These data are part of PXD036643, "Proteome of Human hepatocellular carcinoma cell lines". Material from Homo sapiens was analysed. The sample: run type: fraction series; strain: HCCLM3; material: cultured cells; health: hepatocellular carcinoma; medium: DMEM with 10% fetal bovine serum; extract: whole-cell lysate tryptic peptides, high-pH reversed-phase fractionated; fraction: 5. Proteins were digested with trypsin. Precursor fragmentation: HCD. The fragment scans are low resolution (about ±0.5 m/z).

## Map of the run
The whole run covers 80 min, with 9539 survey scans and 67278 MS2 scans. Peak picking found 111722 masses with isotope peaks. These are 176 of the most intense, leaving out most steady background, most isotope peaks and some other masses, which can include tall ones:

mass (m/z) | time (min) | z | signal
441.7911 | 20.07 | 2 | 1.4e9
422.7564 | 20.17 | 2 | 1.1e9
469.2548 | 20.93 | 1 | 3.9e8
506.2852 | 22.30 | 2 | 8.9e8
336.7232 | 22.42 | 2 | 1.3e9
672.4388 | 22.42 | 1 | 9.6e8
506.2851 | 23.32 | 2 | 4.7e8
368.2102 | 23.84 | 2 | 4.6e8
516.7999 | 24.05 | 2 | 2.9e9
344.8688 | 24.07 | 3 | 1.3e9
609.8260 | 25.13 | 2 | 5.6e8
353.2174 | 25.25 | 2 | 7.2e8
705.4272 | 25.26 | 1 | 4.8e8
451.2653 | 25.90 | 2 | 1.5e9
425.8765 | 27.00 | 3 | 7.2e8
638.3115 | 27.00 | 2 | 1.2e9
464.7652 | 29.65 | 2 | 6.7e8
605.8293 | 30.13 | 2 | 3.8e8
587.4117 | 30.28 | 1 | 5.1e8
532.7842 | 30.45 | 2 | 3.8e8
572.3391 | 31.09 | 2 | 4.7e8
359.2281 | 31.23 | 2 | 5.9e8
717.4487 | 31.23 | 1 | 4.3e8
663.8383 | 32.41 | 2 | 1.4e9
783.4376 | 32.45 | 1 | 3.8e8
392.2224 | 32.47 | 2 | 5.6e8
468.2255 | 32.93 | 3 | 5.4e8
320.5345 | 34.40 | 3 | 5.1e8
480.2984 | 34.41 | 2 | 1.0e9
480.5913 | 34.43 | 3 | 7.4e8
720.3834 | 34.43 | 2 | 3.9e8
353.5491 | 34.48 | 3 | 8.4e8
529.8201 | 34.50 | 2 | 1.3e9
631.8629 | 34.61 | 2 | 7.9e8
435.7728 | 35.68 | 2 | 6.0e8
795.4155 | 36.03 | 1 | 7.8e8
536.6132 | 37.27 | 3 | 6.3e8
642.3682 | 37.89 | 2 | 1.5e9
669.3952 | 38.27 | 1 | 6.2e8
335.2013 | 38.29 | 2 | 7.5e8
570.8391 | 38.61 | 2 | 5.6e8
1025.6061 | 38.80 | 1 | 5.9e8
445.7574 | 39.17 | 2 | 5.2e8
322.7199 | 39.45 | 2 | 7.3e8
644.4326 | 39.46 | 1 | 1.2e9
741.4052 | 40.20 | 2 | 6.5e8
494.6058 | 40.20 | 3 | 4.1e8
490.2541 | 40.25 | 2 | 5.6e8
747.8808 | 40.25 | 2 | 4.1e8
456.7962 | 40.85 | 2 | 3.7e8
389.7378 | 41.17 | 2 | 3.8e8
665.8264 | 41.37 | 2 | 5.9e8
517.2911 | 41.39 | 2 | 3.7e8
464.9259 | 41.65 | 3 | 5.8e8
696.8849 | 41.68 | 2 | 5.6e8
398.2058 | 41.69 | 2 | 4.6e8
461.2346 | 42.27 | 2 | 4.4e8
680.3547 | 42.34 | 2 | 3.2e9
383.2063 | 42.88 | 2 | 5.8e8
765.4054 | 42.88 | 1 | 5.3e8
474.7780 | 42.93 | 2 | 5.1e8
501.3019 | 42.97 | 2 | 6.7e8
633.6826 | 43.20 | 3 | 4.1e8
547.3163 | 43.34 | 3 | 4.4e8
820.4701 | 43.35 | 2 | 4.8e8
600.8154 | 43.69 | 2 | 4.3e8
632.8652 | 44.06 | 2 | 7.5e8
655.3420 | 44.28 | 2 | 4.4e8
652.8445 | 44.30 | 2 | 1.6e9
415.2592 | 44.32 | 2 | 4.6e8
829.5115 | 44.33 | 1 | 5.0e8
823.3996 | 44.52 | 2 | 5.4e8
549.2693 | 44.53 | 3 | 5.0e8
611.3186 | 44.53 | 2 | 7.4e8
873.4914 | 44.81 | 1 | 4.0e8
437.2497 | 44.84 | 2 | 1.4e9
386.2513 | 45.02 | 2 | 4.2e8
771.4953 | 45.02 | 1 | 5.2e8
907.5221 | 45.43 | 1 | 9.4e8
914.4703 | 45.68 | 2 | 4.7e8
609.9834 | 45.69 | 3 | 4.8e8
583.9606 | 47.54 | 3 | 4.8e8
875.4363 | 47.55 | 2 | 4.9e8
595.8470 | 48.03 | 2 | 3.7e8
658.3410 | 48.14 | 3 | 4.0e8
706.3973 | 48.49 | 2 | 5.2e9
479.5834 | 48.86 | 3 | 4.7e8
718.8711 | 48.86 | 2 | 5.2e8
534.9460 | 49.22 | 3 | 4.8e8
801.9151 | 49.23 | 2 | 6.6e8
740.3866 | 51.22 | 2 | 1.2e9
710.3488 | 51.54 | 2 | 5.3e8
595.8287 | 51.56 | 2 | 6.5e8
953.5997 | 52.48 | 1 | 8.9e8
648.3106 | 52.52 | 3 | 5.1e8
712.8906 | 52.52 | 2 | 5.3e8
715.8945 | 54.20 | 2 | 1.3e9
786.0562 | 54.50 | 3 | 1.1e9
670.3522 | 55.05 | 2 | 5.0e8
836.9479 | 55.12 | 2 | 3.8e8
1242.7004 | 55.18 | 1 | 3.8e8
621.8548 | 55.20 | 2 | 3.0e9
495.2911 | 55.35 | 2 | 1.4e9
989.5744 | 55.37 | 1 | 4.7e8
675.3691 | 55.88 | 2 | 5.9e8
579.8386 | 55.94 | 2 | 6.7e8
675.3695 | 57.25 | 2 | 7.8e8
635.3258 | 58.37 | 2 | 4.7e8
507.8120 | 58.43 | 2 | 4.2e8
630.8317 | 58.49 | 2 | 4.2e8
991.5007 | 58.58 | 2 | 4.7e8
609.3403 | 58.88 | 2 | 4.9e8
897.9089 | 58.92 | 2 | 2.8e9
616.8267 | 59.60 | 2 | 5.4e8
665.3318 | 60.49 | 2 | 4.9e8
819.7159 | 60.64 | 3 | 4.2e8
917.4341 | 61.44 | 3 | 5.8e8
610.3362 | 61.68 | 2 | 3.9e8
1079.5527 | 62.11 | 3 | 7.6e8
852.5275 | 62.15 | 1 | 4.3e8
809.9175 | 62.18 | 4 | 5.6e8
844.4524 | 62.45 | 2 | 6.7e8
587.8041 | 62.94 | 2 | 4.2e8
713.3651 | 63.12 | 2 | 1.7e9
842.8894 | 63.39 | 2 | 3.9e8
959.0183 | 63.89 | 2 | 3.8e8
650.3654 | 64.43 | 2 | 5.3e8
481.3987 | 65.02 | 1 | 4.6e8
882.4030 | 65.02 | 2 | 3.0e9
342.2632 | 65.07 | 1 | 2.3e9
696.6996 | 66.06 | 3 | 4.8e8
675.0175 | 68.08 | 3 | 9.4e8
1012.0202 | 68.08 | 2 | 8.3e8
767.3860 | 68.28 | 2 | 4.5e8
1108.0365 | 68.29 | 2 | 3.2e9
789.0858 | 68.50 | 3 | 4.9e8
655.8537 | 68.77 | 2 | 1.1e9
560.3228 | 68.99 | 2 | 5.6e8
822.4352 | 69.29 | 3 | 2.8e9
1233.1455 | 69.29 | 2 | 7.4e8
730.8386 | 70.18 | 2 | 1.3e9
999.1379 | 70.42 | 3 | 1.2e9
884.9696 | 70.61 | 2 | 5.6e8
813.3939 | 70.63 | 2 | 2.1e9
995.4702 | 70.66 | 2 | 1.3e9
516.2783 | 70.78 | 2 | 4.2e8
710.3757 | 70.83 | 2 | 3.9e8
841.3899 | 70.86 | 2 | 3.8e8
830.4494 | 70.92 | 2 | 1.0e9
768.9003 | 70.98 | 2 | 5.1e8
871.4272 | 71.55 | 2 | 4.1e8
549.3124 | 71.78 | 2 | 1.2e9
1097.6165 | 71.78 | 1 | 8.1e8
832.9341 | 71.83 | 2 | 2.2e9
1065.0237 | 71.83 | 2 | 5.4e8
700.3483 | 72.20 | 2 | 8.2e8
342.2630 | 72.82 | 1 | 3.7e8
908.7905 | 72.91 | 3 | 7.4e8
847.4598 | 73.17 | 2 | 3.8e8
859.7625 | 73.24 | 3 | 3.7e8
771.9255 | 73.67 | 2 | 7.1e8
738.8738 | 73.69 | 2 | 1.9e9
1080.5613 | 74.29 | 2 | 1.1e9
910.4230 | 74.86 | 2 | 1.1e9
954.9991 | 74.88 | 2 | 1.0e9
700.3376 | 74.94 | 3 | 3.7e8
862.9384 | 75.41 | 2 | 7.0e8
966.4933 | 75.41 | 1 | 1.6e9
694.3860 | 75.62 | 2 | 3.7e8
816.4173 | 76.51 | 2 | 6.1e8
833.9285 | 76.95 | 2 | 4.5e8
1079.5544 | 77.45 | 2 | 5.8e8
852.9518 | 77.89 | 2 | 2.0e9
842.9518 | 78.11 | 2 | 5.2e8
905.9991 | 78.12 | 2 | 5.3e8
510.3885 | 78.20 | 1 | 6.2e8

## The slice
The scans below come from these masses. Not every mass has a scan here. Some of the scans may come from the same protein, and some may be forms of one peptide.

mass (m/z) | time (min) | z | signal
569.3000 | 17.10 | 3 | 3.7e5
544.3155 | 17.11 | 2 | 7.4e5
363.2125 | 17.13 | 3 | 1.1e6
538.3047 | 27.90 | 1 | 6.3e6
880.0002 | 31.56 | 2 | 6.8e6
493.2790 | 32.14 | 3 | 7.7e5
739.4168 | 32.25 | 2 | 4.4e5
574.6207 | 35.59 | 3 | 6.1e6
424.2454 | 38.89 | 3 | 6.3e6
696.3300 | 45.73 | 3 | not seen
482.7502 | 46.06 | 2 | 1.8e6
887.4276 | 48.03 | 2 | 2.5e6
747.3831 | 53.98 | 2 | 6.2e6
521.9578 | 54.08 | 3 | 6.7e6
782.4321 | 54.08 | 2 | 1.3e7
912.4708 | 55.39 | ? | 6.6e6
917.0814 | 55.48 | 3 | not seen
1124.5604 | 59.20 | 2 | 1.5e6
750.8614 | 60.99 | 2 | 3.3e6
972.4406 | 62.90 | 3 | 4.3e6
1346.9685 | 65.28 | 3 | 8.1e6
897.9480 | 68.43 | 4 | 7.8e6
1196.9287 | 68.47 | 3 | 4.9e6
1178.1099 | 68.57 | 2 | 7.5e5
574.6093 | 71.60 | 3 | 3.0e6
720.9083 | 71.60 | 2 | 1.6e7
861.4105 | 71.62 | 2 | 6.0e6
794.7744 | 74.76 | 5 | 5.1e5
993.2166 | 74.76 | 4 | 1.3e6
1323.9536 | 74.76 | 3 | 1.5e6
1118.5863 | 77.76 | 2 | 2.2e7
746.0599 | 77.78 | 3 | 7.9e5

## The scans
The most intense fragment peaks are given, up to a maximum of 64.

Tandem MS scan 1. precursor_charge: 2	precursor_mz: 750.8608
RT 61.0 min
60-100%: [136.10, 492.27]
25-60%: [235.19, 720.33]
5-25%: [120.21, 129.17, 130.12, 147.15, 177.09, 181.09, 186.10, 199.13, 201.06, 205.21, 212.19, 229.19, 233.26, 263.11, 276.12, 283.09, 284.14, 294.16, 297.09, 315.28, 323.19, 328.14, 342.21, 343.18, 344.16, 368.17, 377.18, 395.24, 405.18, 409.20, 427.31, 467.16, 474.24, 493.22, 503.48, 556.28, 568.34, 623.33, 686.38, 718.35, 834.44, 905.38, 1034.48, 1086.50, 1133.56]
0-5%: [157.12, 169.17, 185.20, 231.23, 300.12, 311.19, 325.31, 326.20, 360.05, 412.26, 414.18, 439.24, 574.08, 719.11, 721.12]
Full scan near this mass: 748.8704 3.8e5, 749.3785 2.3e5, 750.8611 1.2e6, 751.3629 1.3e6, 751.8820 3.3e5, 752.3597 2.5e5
Putative IDs:
1) GFYVEANPMPTFK | confident
Source protein: 1-phosphatidylinositol 4,5-bisphosphate phosphodiesterase gamma-1 (PLCG1, P19174)
Assigned peaks:
120.21: imm F
129.17: y1-H2O
136.10: imm Y
147.15: y1
177.09: a2
205.21: b2
276.12: y2-H2O
294.16: y2
368.17: b3
377.18: y3-H2O
395.24: y3
439.24: a4
467.16: b4
474.24: y4-H2O
492.27: y4
493.22: y4 iso1
568.34: a5
623.33: y5
720.33: y6
834.44: y7
905.38: y8
1034.48: y9
1133.56: y10

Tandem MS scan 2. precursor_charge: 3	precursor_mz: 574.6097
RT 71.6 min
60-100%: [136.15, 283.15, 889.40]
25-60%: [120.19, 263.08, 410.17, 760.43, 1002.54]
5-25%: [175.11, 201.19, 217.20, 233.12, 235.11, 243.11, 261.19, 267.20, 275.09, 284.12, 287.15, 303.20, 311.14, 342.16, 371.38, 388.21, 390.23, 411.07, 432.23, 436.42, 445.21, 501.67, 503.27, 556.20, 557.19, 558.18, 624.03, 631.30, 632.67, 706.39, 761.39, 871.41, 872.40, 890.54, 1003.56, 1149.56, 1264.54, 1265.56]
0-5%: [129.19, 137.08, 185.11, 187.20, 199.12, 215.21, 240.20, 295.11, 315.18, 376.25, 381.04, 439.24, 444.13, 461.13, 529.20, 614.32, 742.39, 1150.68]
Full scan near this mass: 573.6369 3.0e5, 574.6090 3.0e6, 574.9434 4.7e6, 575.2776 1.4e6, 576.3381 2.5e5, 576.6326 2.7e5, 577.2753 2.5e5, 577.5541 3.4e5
Putative IDs:
1) YFFDFLEEQAEKR | confident
Source protein: Plexin-D1 (PLXND1, Q9Y4D7)
Assigned peaks:
120.19: imm F
136.15: imm Y
175.11: y1
283.15: a2
303.20: y2
311.14: b2
432.23: y3
445.21: y7++
501.67: y8++
503.27: y4
614.32: y5-NH3
631.30: y5
632.67: y10++
706.39: y11++
742.39: y6-H2O
760.43: y6
761.39: y6 iso1
871.41: y7-H2O
889.40: y7
890.54: y7 iso1
1002.54: y8
1003.56: y8 iso1
1149.56: y9
1150.68: y9 iso1
1264.54: y10
1265.56: y10 iso1

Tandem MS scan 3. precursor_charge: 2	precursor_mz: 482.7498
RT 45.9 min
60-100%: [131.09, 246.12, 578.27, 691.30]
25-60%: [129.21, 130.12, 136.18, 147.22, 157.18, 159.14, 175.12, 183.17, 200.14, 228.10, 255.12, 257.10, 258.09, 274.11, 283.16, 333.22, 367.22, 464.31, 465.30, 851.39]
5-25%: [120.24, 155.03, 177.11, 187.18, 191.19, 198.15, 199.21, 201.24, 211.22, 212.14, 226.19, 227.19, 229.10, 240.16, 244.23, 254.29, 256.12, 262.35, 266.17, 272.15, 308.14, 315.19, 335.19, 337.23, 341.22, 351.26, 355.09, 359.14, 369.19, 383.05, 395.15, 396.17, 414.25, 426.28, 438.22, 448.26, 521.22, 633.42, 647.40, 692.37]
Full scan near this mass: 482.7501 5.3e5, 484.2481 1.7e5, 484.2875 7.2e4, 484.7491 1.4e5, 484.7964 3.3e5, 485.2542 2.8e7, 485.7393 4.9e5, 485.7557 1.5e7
Putative IDs:
1) LC[+57.0215]IGGMSVK | confident
Source protein: Probable ATP-dependent RNA helicase DDX41 (DDX41, Q9UJV9)
Assigned peaks:
147.22: y1
246.12: y2 or a2
274.11: b2
315.19: y3-H2O
333.22: y3
359.14: a3
369.19: b3-H2O
426.28: y8++ or b4-H2O
464.31: y4
521.22: y5
578.27: y6
691.30: y7
692.37: y7 iso1
851.39: y8

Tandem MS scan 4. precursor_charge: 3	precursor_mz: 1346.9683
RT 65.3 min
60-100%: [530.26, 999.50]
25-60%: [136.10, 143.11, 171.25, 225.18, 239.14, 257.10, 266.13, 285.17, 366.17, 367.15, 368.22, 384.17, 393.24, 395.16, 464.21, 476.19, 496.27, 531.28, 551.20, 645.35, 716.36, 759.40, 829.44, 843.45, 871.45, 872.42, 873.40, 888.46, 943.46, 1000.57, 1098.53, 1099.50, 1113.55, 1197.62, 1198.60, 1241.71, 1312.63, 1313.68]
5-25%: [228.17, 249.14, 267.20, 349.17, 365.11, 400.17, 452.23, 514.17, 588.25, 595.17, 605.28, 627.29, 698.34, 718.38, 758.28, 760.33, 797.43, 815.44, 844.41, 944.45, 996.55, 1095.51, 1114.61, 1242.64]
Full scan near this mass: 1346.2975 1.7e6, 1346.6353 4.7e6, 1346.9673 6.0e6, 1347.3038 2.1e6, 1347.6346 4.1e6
Putative IDs: none found

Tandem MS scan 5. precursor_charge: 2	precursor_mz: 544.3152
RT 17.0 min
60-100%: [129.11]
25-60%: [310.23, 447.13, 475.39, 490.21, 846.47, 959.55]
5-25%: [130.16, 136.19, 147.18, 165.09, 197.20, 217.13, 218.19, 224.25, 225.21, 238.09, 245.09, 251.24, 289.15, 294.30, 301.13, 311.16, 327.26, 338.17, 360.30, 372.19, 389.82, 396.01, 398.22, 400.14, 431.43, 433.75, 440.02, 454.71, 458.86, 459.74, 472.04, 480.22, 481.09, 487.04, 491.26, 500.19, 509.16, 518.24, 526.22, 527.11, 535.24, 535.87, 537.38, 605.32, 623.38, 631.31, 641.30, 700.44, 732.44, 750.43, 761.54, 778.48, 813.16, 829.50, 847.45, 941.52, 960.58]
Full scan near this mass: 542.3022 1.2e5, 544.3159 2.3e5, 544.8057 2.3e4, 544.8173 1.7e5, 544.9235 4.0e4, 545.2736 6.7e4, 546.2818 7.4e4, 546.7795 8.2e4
Putative IDs:
1) KLNTLAHYK | confident
Source protein: Plexin-D1 (PLXND1, Q9Y4D7)
Assigned peaks:
129.11: y1-H2O
136.19: imm Y
147.18: y1
224.25: b2-H2O
225.21: b2-NH3
310.23: y2
338.17: b3-H2O
447.13: y3
518.24: y4
535.24: prec-H2O++
623.38: b6-H2O
631.31: y5
732.44: y6
778.48: b7
846.47: y7
847.45: y7 iso1
941.52: b8
959.55: y8
960.58: y8 iso1

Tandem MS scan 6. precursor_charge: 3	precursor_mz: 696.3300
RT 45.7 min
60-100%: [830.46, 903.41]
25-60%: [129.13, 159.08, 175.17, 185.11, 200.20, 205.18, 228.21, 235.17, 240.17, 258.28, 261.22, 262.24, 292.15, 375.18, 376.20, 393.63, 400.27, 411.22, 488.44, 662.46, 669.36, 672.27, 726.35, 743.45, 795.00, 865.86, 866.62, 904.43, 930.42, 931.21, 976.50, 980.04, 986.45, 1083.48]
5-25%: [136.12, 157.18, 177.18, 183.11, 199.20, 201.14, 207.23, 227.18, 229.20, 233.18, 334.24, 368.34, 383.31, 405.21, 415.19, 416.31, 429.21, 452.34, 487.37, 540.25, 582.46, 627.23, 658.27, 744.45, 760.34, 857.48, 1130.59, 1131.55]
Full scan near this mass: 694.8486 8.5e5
Putative IDs: none found

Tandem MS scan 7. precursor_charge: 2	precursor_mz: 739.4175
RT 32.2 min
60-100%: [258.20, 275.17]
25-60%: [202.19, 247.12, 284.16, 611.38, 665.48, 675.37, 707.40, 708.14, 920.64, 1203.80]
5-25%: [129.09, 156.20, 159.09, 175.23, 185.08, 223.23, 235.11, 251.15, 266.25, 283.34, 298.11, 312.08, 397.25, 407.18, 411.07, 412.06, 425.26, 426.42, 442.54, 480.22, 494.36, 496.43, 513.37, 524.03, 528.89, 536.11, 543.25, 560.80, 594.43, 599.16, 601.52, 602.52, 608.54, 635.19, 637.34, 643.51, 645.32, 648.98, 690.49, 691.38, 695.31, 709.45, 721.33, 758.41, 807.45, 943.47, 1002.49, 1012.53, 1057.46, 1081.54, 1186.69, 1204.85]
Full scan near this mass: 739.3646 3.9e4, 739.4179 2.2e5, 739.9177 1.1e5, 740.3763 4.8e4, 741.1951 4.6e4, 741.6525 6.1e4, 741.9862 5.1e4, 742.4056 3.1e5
Putative IDs:
1) HHPGEPLTLVIHK | confident
Source protein: Plexin-D1 (PLXND1, Q9Y4D7)
Assigned peaks:
129.09: y1-H2O
247.12: a2
266.25: y2-H2O
275.17: b2
284.16: y2
397.25: y3
496.43: y4
602.52: y11++
637.34: b6-H2O
920.64: y8
1081.54: b10
1186.69: y11-NH3
1203.80: y11
1204.85: y11 iso1

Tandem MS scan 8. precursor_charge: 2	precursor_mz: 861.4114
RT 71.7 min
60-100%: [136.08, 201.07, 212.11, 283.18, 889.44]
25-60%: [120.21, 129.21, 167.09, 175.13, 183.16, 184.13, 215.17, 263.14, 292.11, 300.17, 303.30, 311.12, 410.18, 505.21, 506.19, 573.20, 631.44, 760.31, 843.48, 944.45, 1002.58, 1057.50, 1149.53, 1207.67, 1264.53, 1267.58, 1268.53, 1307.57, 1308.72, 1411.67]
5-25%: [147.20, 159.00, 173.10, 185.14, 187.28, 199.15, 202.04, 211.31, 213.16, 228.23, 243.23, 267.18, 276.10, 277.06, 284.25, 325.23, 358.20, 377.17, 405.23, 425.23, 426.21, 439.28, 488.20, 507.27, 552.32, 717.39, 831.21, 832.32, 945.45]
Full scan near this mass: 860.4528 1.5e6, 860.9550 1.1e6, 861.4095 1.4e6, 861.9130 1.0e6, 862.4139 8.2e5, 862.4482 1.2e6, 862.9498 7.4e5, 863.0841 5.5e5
Same neutral mass as scan 2, in a different charge state and at about the same time. Shared peaks include scan 2's y1, y2, y5, y6, y7, y8, y9 and y10.
Putative IDs:
1) YFFDFLEEQAEKR | confident
Source protein: Plexin-D1 (PLXND1, Q9Y4D7)
Assigned peaks:
120.21: imm F
175.13: y1
283.18: a2
303.30: y2
311.12: b2
573.20: b4
631.44: y5
760.31: y6
889.44: y7
944.45: b7-H2O
945.45: b7-H2O iso1
1002.58: y8
1149.53: y9
1264.53: y10
1411.67: y11

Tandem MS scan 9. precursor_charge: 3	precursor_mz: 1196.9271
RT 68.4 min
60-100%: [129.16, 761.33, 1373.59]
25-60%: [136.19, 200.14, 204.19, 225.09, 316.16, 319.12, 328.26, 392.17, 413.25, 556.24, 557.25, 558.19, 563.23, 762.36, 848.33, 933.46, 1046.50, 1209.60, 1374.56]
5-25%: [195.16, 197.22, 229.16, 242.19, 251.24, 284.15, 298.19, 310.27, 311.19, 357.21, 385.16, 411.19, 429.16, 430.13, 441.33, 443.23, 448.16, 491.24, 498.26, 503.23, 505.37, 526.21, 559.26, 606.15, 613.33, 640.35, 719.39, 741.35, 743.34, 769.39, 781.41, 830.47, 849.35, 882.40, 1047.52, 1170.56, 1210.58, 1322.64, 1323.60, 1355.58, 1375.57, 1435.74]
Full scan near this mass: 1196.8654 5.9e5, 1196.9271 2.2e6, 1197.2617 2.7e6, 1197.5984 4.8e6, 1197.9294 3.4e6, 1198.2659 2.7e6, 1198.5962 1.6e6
Putative IDs:
1) KAQLDYVDLYLIHSPMSLKPGEELSPTDEN[+0.9840]GK | confident
Source protein: Aldo-keto reductase family 1 member C3 (AKR1C3, P42330)
Assigned peaks:
129.16: y1-H2O
136.19: imm Y
200.14: b2
204.19: y2
310.27: b3-H2O
319.12: y3
328.26: b3
413.25: a4
430.13: y4-H2O
441.33: b4
448.16: y4
556.24: b5
563.23: y5
719.39: b6
743.34: y7-H2O
761.33: y7
762.36: y7 iso1
830.47: b14++
848.33: y8
849.35: y8 iso1
933.46: b8
1046.50: b9
1047.52: b9 iso1
1209.60: b10
1210.58: b10 iso1
1322.64: b11
1323.60: b11 iso1
1355.58: y13-H2O
1373.59: y13
1374.56: y13 iso1
1435.74: b12 or y26++

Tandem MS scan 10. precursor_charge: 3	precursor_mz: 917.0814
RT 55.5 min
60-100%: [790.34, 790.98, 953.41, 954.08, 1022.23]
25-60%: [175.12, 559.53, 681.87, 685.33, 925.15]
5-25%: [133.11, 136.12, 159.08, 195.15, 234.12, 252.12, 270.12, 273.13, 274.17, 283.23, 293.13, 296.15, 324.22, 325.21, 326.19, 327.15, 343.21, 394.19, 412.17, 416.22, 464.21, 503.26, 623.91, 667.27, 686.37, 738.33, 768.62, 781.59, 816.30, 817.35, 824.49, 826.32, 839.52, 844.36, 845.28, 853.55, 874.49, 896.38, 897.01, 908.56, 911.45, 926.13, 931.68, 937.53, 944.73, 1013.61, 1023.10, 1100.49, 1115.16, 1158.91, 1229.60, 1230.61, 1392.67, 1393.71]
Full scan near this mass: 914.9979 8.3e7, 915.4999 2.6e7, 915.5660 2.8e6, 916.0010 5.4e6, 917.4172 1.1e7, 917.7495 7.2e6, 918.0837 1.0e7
Putative IDs:
1) ESGC[+57.0215]SWHGGPDGLYEYLRPSGTPAR | confident
Source protein: Aldehyde dehydrogenase family 16 member A1 (ALDH16A1, Q8IZ83)
Assigned peaks:
136.12: imm Y
159.08: imm W
175.12: y1
326.19: y3-NH3
343.21: y3
416.22: b4-H2O
503.26: b5-H2O
559.53: y10++
623.91: y11++
667.27: y7-H2O
681.87: y19+++
685.33: y7
686.37: y7 iso1
781.59: y14-H2O++
790.34: y14++
816.30: a7
824.49: y8-NH3
826.32: b7-H2O or y22+++
844.36: b7
896.38: y16++
911.45: prec-H2O+++
925.15: y17++
937.53: y9-NH3
953.41: y18++
1022.23: y19++
1100.49: y10-NH3
1115.16: y20++
1158.91: y21++
1229.60: y11-NH3 or y22-H2O++
1392.67: y12-NH3
1393.71: y12-NH3 iso1

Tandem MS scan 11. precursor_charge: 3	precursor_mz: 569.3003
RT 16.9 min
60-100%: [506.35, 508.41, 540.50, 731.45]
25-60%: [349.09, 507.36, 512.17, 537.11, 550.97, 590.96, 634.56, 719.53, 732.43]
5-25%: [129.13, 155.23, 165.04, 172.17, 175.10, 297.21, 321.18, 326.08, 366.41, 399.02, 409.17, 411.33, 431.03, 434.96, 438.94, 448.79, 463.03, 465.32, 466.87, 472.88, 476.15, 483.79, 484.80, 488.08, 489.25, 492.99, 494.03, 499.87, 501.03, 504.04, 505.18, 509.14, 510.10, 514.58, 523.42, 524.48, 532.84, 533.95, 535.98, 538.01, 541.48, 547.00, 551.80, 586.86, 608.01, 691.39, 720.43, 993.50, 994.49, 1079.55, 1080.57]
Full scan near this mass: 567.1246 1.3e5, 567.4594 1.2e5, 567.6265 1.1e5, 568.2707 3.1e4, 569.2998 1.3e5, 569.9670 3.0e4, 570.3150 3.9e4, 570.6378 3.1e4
Putative IDs:
1) GGGPGLSTPGGHPKPPHR | confident
Source protein: Splicing factor, proline- and glutamine-rich (SFPQ, P23246)
Assigned peaks:
172.17: b3
175.10: y1
326.08: b5
366.41: y6++
409.17: y3
434.96: y7++
506.35: y4
507.36: y4 iso1
508.41: b7-H2O
537.11: b13++
540.50: y10++
590.96: y11++
634.56: y5 or y12++
719.53: y14++
731.45: y6
732.43: y6 iso1
1079.55: y10
1080.57: y10 iso1

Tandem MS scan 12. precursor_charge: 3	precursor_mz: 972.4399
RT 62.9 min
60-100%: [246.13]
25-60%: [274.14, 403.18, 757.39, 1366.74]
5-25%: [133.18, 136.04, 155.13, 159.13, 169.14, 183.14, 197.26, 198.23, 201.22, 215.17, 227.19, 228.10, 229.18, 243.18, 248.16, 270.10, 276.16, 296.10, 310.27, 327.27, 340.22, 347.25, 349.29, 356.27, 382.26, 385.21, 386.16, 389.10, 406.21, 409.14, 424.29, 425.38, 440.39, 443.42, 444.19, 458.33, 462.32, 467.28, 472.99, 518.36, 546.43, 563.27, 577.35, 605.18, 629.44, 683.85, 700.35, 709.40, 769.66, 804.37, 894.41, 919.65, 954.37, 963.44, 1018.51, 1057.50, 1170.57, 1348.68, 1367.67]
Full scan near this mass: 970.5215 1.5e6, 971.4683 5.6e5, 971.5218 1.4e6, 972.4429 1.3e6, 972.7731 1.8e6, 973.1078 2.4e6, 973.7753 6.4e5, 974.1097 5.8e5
Putative IDs:
1) C[+57.0215]IELDC[+57.0215]WDGPDGMPVIYHGHTLTTK | confident
Source protein: 1-phosphatidylinositol 4,5-bisphosphate phosphodiesterase gamma-1 (PLCG1, P19174)
Assigned peaks:
136.04: imm Y
159.13: imm W
246.13: a2
248.16: y2
274.14: b2
349.29: y3
385.21: b3-H2O
403.18: b3
462.32: y4
546.43: y5-NH3
563.27: y5
683.85: y12++
700.35: y6
757.39: y7
894.41: y8
1057.50: y9
1170.57: y10
1348.68: y12-H2O
1366.74: y12
1367.67: y12 iso1

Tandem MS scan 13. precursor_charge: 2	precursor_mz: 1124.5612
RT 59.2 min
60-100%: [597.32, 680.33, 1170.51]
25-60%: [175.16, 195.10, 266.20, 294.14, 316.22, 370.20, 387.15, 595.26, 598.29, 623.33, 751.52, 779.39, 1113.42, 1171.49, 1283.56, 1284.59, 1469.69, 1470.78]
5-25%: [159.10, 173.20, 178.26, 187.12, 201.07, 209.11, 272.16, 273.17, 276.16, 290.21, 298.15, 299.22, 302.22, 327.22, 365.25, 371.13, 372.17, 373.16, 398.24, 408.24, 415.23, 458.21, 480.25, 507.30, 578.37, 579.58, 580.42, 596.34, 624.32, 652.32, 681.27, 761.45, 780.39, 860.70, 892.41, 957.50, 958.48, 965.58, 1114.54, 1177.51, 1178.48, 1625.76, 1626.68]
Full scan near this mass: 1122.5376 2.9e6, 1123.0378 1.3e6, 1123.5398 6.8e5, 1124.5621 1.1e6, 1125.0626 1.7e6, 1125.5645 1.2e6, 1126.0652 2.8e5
Putative IDs:
1) LSDVAHGVWIGGVAC[+57.0215]EPLPDR | confident
Source protein: Plexin-D1 (PLXND1, Q9Y4D7)
Assigned peaks:
159.10: imm W
173.20: a2
175.16: y1
201.07: b2
272.16: y2-H2O
290.21: y2
298.15: b3-H2O
316.22: b3
370.20: y3-NH3
371.13: y3-NH3 iso1
387.15: y3
415.23: b4
458.21: a5
595.26: a6
597.32: y5
598.29: y5 iso1
623.33: b6
624.32: b6 iso1
652.32: a7
680.33: b7
681.27: b7 iso1
761.45: b8-H2O
779.39: b8
780.39: b8 iso1
957.50: y8
958.48: y8 iso1
965.58: b9
1113.42: y10
1114.54: y10 iso1
1170.51: y11
1171.49: y11 iso1
1283.56: y12
1284.59: y12 iso1
1469.69: y13
1470.78: y13 iso1
1625.76: y15
1626.68: y15 iso1

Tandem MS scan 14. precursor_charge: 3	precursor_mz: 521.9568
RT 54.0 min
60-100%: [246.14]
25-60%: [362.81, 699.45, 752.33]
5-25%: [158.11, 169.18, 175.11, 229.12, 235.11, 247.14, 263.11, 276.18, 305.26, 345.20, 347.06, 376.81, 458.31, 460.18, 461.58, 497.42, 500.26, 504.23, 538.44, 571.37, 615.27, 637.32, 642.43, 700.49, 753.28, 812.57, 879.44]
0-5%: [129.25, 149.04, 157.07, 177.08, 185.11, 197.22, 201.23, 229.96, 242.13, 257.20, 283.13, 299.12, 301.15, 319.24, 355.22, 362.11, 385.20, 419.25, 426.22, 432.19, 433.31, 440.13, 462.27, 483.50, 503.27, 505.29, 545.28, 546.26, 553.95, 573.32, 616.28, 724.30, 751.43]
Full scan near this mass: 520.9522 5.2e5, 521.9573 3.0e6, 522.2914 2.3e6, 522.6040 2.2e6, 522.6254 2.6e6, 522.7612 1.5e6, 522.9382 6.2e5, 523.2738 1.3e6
Putative IDs:
1) DIRDDHIGALLAVR | confident
Source protein: Exocyst complex component 3 (EXOC3, O60645)
Assigned peaks:
157.07: y1-H2O
158.11: y1-NH3
175.11: y1
229.12: b2
257.20: y2-NH3
345.20: y3
376.81: b6++
385.20: b3
433.31: b7++
458.31: y4
461.58: b8++
497.42: b9++
500.26: b4
553.95: b10++
571.37: y5
615.27: b5
616.28: b5 iso1
642.43: y6
699.45: y7
700.49: y7 iso1
752.33: b6
753.28: b6 iso1
812.57: y8

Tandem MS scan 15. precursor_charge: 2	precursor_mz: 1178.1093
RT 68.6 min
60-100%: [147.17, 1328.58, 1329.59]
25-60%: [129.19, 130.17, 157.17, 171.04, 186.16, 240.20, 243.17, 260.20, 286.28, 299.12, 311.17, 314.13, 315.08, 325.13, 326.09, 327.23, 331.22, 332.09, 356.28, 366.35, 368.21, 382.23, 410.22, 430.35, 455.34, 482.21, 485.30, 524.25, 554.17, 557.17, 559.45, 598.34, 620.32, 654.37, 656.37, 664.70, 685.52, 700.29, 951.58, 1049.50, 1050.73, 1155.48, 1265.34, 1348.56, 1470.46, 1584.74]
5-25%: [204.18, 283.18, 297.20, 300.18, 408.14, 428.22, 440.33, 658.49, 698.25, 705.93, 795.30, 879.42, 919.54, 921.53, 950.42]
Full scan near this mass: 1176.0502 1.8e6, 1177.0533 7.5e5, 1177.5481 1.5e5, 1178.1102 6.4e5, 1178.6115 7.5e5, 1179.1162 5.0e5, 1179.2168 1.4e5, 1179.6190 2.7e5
Putative IDs: unassigned

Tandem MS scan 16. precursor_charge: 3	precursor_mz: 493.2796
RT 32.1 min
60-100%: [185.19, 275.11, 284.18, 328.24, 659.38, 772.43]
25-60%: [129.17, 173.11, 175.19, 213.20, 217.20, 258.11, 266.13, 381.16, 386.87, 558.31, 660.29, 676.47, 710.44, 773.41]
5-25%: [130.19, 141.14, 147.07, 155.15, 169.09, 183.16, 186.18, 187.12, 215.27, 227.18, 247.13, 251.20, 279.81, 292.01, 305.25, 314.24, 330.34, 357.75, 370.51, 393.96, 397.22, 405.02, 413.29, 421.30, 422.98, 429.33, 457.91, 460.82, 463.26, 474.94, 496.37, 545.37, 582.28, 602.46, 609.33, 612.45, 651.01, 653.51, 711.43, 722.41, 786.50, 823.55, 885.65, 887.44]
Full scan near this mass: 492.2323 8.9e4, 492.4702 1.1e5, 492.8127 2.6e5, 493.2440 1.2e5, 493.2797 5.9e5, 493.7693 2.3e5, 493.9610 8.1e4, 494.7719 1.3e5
Same neutral mass as scan 7, in a different charge state and at about the same time. The peaks in common include that scan's b2, y2, y3, y4 and y11++.
Putative IDs:
1) HHPGEPLTLVIHK | confident
Source protein: Plexin-D1 (PLXND1, Q9Y4D7)
Assigned peaks:
129.17: y1-H2O or b2-H2O++
147.07: y1
215.27: b4++
247.13: a2
266.13: y2-H2O
275.11: b2
279.81: b5++
284.18: y2
305.25: y5++
328.24: b6++
397.22: y3
429.33: b4
460.82: y8++
496.37: y4
558.31: b5
602.46: y11++
609.33: y5
710.44: y6
711.43: y6 iso1
823.55: y7

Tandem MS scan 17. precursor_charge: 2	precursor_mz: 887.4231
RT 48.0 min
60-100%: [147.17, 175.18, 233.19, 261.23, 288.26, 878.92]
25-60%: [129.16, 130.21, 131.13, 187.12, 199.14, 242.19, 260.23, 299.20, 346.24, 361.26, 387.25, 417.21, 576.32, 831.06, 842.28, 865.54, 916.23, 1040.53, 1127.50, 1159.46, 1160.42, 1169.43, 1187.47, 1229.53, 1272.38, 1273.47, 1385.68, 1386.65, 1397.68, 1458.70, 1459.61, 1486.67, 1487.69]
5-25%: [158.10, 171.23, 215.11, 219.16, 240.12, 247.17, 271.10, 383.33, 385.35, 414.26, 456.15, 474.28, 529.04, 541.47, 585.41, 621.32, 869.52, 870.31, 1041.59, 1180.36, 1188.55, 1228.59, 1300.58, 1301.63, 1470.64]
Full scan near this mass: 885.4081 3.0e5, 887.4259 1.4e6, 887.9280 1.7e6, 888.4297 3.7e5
Putative IDs:
1) EM[+15.9949]NGKEISPGSGPGEIR | leaning
Source protein: Band 4.1-like protein 2 (EPB41L2, O43491), if the peptide is right
Assigned peaks:
158.10: y1-NH3
175.18: y1
271.10: y2-NH3
288.26: y2
417.21: y3
456.15: y4-H2O
474.28: y4
576.32: b5
869.52: y9
1300.58: b13
1301.63: b13 iso1
1486.67: b15
1487.69: b15 iso1

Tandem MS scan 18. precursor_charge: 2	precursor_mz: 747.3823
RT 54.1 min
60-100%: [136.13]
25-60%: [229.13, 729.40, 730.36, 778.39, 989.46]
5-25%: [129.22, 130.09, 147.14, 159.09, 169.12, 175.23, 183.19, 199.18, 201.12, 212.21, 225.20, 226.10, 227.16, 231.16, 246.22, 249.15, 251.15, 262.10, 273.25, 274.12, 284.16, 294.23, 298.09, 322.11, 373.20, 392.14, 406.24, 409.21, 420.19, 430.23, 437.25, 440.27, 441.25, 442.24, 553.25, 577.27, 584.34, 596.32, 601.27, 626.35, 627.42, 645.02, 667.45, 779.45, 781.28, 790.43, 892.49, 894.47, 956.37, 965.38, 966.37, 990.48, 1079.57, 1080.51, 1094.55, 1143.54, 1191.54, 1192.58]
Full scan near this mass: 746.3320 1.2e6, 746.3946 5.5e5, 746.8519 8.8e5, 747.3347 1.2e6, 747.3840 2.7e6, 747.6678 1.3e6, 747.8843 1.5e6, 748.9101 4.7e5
Putative IDs:
1) LDYLPNPQFSTAK | confident
Source protein: Plexin-D1 (PLXND1, Q9Y4D7)
Assigned peaks:
130.09: y1-NH3
136.13: imm Y
147.14: y1
201.12: a2 or y2-NH3
229.13: b2
392.14: b3
406.24: y4
553.25: y5
584.34: b5-H2O
778.39: y7
779.45: y7 iso1
892.49: y8
989.46: y9
990.48: y9 iso1

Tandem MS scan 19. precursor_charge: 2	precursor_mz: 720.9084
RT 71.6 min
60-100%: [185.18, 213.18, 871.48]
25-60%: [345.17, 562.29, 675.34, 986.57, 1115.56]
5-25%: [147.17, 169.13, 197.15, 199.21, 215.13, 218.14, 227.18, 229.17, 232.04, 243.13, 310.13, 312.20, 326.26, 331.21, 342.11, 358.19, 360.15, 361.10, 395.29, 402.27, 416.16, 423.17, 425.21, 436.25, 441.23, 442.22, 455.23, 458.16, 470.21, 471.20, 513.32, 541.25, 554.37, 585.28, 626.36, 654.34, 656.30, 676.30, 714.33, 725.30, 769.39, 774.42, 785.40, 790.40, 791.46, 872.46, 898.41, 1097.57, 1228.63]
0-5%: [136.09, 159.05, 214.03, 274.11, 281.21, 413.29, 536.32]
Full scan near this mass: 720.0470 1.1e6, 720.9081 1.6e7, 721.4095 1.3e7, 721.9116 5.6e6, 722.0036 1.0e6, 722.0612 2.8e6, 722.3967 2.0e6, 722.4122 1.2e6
Putative IDs:
1) VLLEDPVLC[+57.0215]ALAK | confident
Source protein: Aldo-keto reductase family 1 member C3 (AKR1C3, P42330) (or a close relative)
Assigned peaks:
147.17: y1
185.18: a2
213.18: b2
218.14: y2
326.26: b3
331.21: y3
402.27: y4
436.25: y8++
455.23: b4
562.29: y5
675.34: y6
676.30: y6 iso1
774.42: y7
871.48: y8
872.46: y8 iso1
986.57: y9
1097.57: y10-H2O
1115.56: y10
1228.63: y11

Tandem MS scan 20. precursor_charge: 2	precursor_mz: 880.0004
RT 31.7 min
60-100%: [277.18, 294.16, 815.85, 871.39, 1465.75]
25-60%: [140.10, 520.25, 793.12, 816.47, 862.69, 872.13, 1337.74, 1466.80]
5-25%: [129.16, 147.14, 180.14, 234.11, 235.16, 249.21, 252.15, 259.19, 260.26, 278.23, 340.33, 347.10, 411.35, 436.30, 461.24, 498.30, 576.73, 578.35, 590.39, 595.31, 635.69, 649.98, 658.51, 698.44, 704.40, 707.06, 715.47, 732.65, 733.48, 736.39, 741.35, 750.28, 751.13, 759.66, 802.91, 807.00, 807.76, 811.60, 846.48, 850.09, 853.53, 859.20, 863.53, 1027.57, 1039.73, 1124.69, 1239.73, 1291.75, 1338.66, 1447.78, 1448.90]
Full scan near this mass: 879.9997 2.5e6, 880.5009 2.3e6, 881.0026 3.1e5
Putative IDs:
1) HRPELVRPALENSLK | confident
Source protein: Aldo-keto reductase family 1 member C3 (AKR1C3, P42330)
Assigned peaks:
129.16: y1-H2O
147.14: y1
277.18: b2-NH3
294.16: b2
347.10: y3
461.24: y4
520.25: b4
590.39: y5
649.98: b11++
704.40: a6
707.06: b12++
715.47: b6-NH3
807.00: b14++
811.60: y14++
853.53: y8-H2O
1027.57: y9
1239.73: y11
1447.78: y13-H2O
1448.90: y13-H2O iso1
1465.75: y13
1466.80: y13 iso1

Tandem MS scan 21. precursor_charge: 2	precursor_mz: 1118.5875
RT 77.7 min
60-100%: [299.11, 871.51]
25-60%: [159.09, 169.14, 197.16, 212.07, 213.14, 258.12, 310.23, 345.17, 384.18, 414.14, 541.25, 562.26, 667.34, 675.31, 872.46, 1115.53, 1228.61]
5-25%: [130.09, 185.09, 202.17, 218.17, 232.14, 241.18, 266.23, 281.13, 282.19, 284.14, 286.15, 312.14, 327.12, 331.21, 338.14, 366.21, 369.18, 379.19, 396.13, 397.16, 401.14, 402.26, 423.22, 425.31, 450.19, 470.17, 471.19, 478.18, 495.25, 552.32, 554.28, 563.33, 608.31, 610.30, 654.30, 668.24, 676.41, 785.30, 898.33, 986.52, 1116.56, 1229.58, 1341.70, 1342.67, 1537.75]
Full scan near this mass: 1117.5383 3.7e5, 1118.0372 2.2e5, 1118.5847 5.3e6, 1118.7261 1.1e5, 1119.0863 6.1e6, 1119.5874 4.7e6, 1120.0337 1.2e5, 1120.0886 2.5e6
Compared with scan 19, this peptide measures about 795.36 Da heavier. Shared peaks include that scan's y3, y4, y5, y6, y8, y9, y10 and y11.
Putative IDs:
1) WVDPNSPVLLEDPVLC[+57.0215]ALAK | confident
Source protein: Aldo-keto reductase family 1 member C3 (AKR1C3, P42330) (or a close relative)
Assigned peaks:
130.09: y1-NH3
218.17: y2
258.12: a2
286.15: b2
331.21: y3
384.18: y4-H2O
401.14: b3
402.26: y4
470.17: a4
562.26: y5
563.33: y5 iso1
675.31: y6
676.41: y6 iso1
871.51: y8
872.46: y8 iso1
986.52: y9
1115.53: y10
1116.56: y10 iso1
1228.61: y11
1229.58: y11 iso1
1341.70: y12
1342.67: y12 iso1
1537.75: y14

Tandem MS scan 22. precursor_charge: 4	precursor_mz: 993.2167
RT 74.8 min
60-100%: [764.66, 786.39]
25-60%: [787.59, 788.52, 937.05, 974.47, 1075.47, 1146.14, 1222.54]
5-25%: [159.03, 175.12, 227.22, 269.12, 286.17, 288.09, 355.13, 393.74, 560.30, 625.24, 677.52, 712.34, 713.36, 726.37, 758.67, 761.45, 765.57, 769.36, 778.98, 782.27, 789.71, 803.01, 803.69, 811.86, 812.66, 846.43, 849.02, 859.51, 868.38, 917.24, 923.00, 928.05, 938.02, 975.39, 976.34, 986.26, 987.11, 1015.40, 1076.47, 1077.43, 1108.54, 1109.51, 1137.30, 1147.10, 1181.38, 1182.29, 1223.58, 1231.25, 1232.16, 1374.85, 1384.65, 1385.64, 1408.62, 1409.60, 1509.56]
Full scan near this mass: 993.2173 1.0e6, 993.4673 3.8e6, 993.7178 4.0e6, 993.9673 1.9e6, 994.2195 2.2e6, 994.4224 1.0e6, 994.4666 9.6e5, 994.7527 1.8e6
Putative IDs:
1) ERPEISPPSDFEHTIHVGFDAVTGEFTGMPEQWAR | confident
Source protein: Serine/threonine-protein kinase PAK 2 (PAK2, Q13177)
Assigned peaks:
159.03: imm W
175.12: y1
269.12: b2-NH3
286.17: b2
355.13: a3
393.74: y6++
560.30: y4
625.24: b5
712.34: b6
713.36: b6 iso1
761.45: b13++
764.66: b20+++
769.36: y6-NH3
786.39: y6
787.59: y6 iso1
788.52: b21+++
811.86: b14++
868.38: b15++
937.05: b16++
974.47: y8
975.39: y8 iso1
1075.47: y9
1076.47: y9 iso1
1108.54: b10
1109.51: b10 iso1
1146.14: b20++
1222.54: y10
1223.58: y10 iso1
1231.25: b22++
1374.85: b25++
1384.65: b12
1385.64: b12 iso1
1408.62: y12
1409.60: y12 iso1
1509.56: y13

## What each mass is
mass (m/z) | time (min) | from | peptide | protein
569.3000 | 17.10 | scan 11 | GGGPGLSTPGGHPKPPHR | SFPQ
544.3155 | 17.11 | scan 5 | KLNTLAHYK | PLXND1
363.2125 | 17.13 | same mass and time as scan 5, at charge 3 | KLNTLAHYK | PLXND1
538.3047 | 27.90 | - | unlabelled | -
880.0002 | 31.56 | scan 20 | HRPELVRPALENSLK | AKR1C3
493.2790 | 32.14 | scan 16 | HHPGEPLTLVIHK | PLXND1
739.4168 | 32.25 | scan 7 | HHPGEPLTLVIHK | PLXND1
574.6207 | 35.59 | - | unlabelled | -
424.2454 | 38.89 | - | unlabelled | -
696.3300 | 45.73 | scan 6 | unlabelled | -
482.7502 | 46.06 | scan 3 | LC[+57.0215]IGGMSVK | DDX41
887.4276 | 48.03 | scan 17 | EM[+15.9949]NGKEISPGSGPGEIR (uncertain) | EPB41L2, if the peptide is right
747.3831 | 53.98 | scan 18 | LDYLPNPQFSTAK | PLXND1
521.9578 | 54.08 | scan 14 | DIRDDHIGALLAVR | EXOC3
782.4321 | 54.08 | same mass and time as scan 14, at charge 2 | DIRDDHIGALLAVR | EXOC3
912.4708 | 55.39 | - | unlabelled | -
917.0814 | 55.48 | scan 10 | ESGC[+57.0215]SWHGGPDGLYEYLRPSGTPAR | ALDH16A1
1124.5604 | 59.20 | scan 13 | LSDVAHGVWIGGVAC[+57.0215]EPLPDR | PLXND1
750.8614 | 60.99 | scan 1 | GFYVEANPMPTFK | PLCG1
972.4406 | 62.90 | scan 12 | C[+57.0215]IELDC[+57.0215]WDGPDGMPVIYHGHTLTTK | PLCG1
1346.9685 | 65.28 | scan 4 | unlabelled | -
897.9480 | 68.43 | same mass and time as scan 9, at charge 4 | KAQLDYVDLYLIHSPMSLKPGEELSPTDEN[+0.9840]GK | AKR1C3
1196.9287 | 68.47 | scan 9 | KAQLDYVDLYLIHSPMSLKPGEELSPTDEN[+0.9840]GK | AKR1C3
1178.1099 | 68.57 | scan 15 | unlabelled | -
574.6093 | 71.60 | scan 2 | YFFDFLEEQAEKR | PLXND1
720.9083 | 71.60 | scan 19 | VLLEDPVLC[+57.0215]ALAK | AKR1C3 (or a close relative)
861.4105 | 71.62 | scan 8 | YFFDFLEEQAEKR | PLXND1
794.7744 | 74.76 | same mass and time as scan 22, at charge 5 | ERPEISPPSDFEHTIHVGFDAVTGEFTGMPEQWAR | PAK2
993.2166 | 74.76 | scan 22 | ERPEISPPSDFEHTIHVGFDAVTGEFTGMPEQWAR | PAK2
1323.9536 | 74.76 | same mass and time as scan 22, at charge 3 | ERPEISPPSDFEHTIHVGFDAVTGEFTGMPEQWAR | PAK2
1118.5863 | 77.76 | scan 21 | WVDPNSPVLLEDPVLC[+57.0215]ALAK | AKR1C3 (or a close relative)
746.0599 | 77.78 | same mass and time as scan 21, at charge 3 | WVDPNSPVLLEDPVLC[+57.0215]ALAK | AKR1C3 (or a close relative)

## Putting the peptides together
- Scans 1 and 12: 2 peptides of 1-phosphatidylinositol 4,5-bisphosphate phosphodiesterase gamma-1 (PLCG1, P19174). These scans cover residues 363-387 and 781-793 of its 1290 residues.
- Scans 2, 5, 7, 8, 13, 16 and 18: 5 peptides of Plexin-D1 (PLXND1, Q9Y4D7). These scans cover residues 920-940, 1170-1182, 1189-1201, 1635-1643 and 1739-1751 of its 1925 residues.
- Scans 9, 19, 20 and 21: 4 peptides of Aldo-keto reductase family 1 member C3 (AKR1C3, P42330). These scans cover residues 90-136 and 227-246 of its 323 residues. 2 of the peptides could also come from a close relative.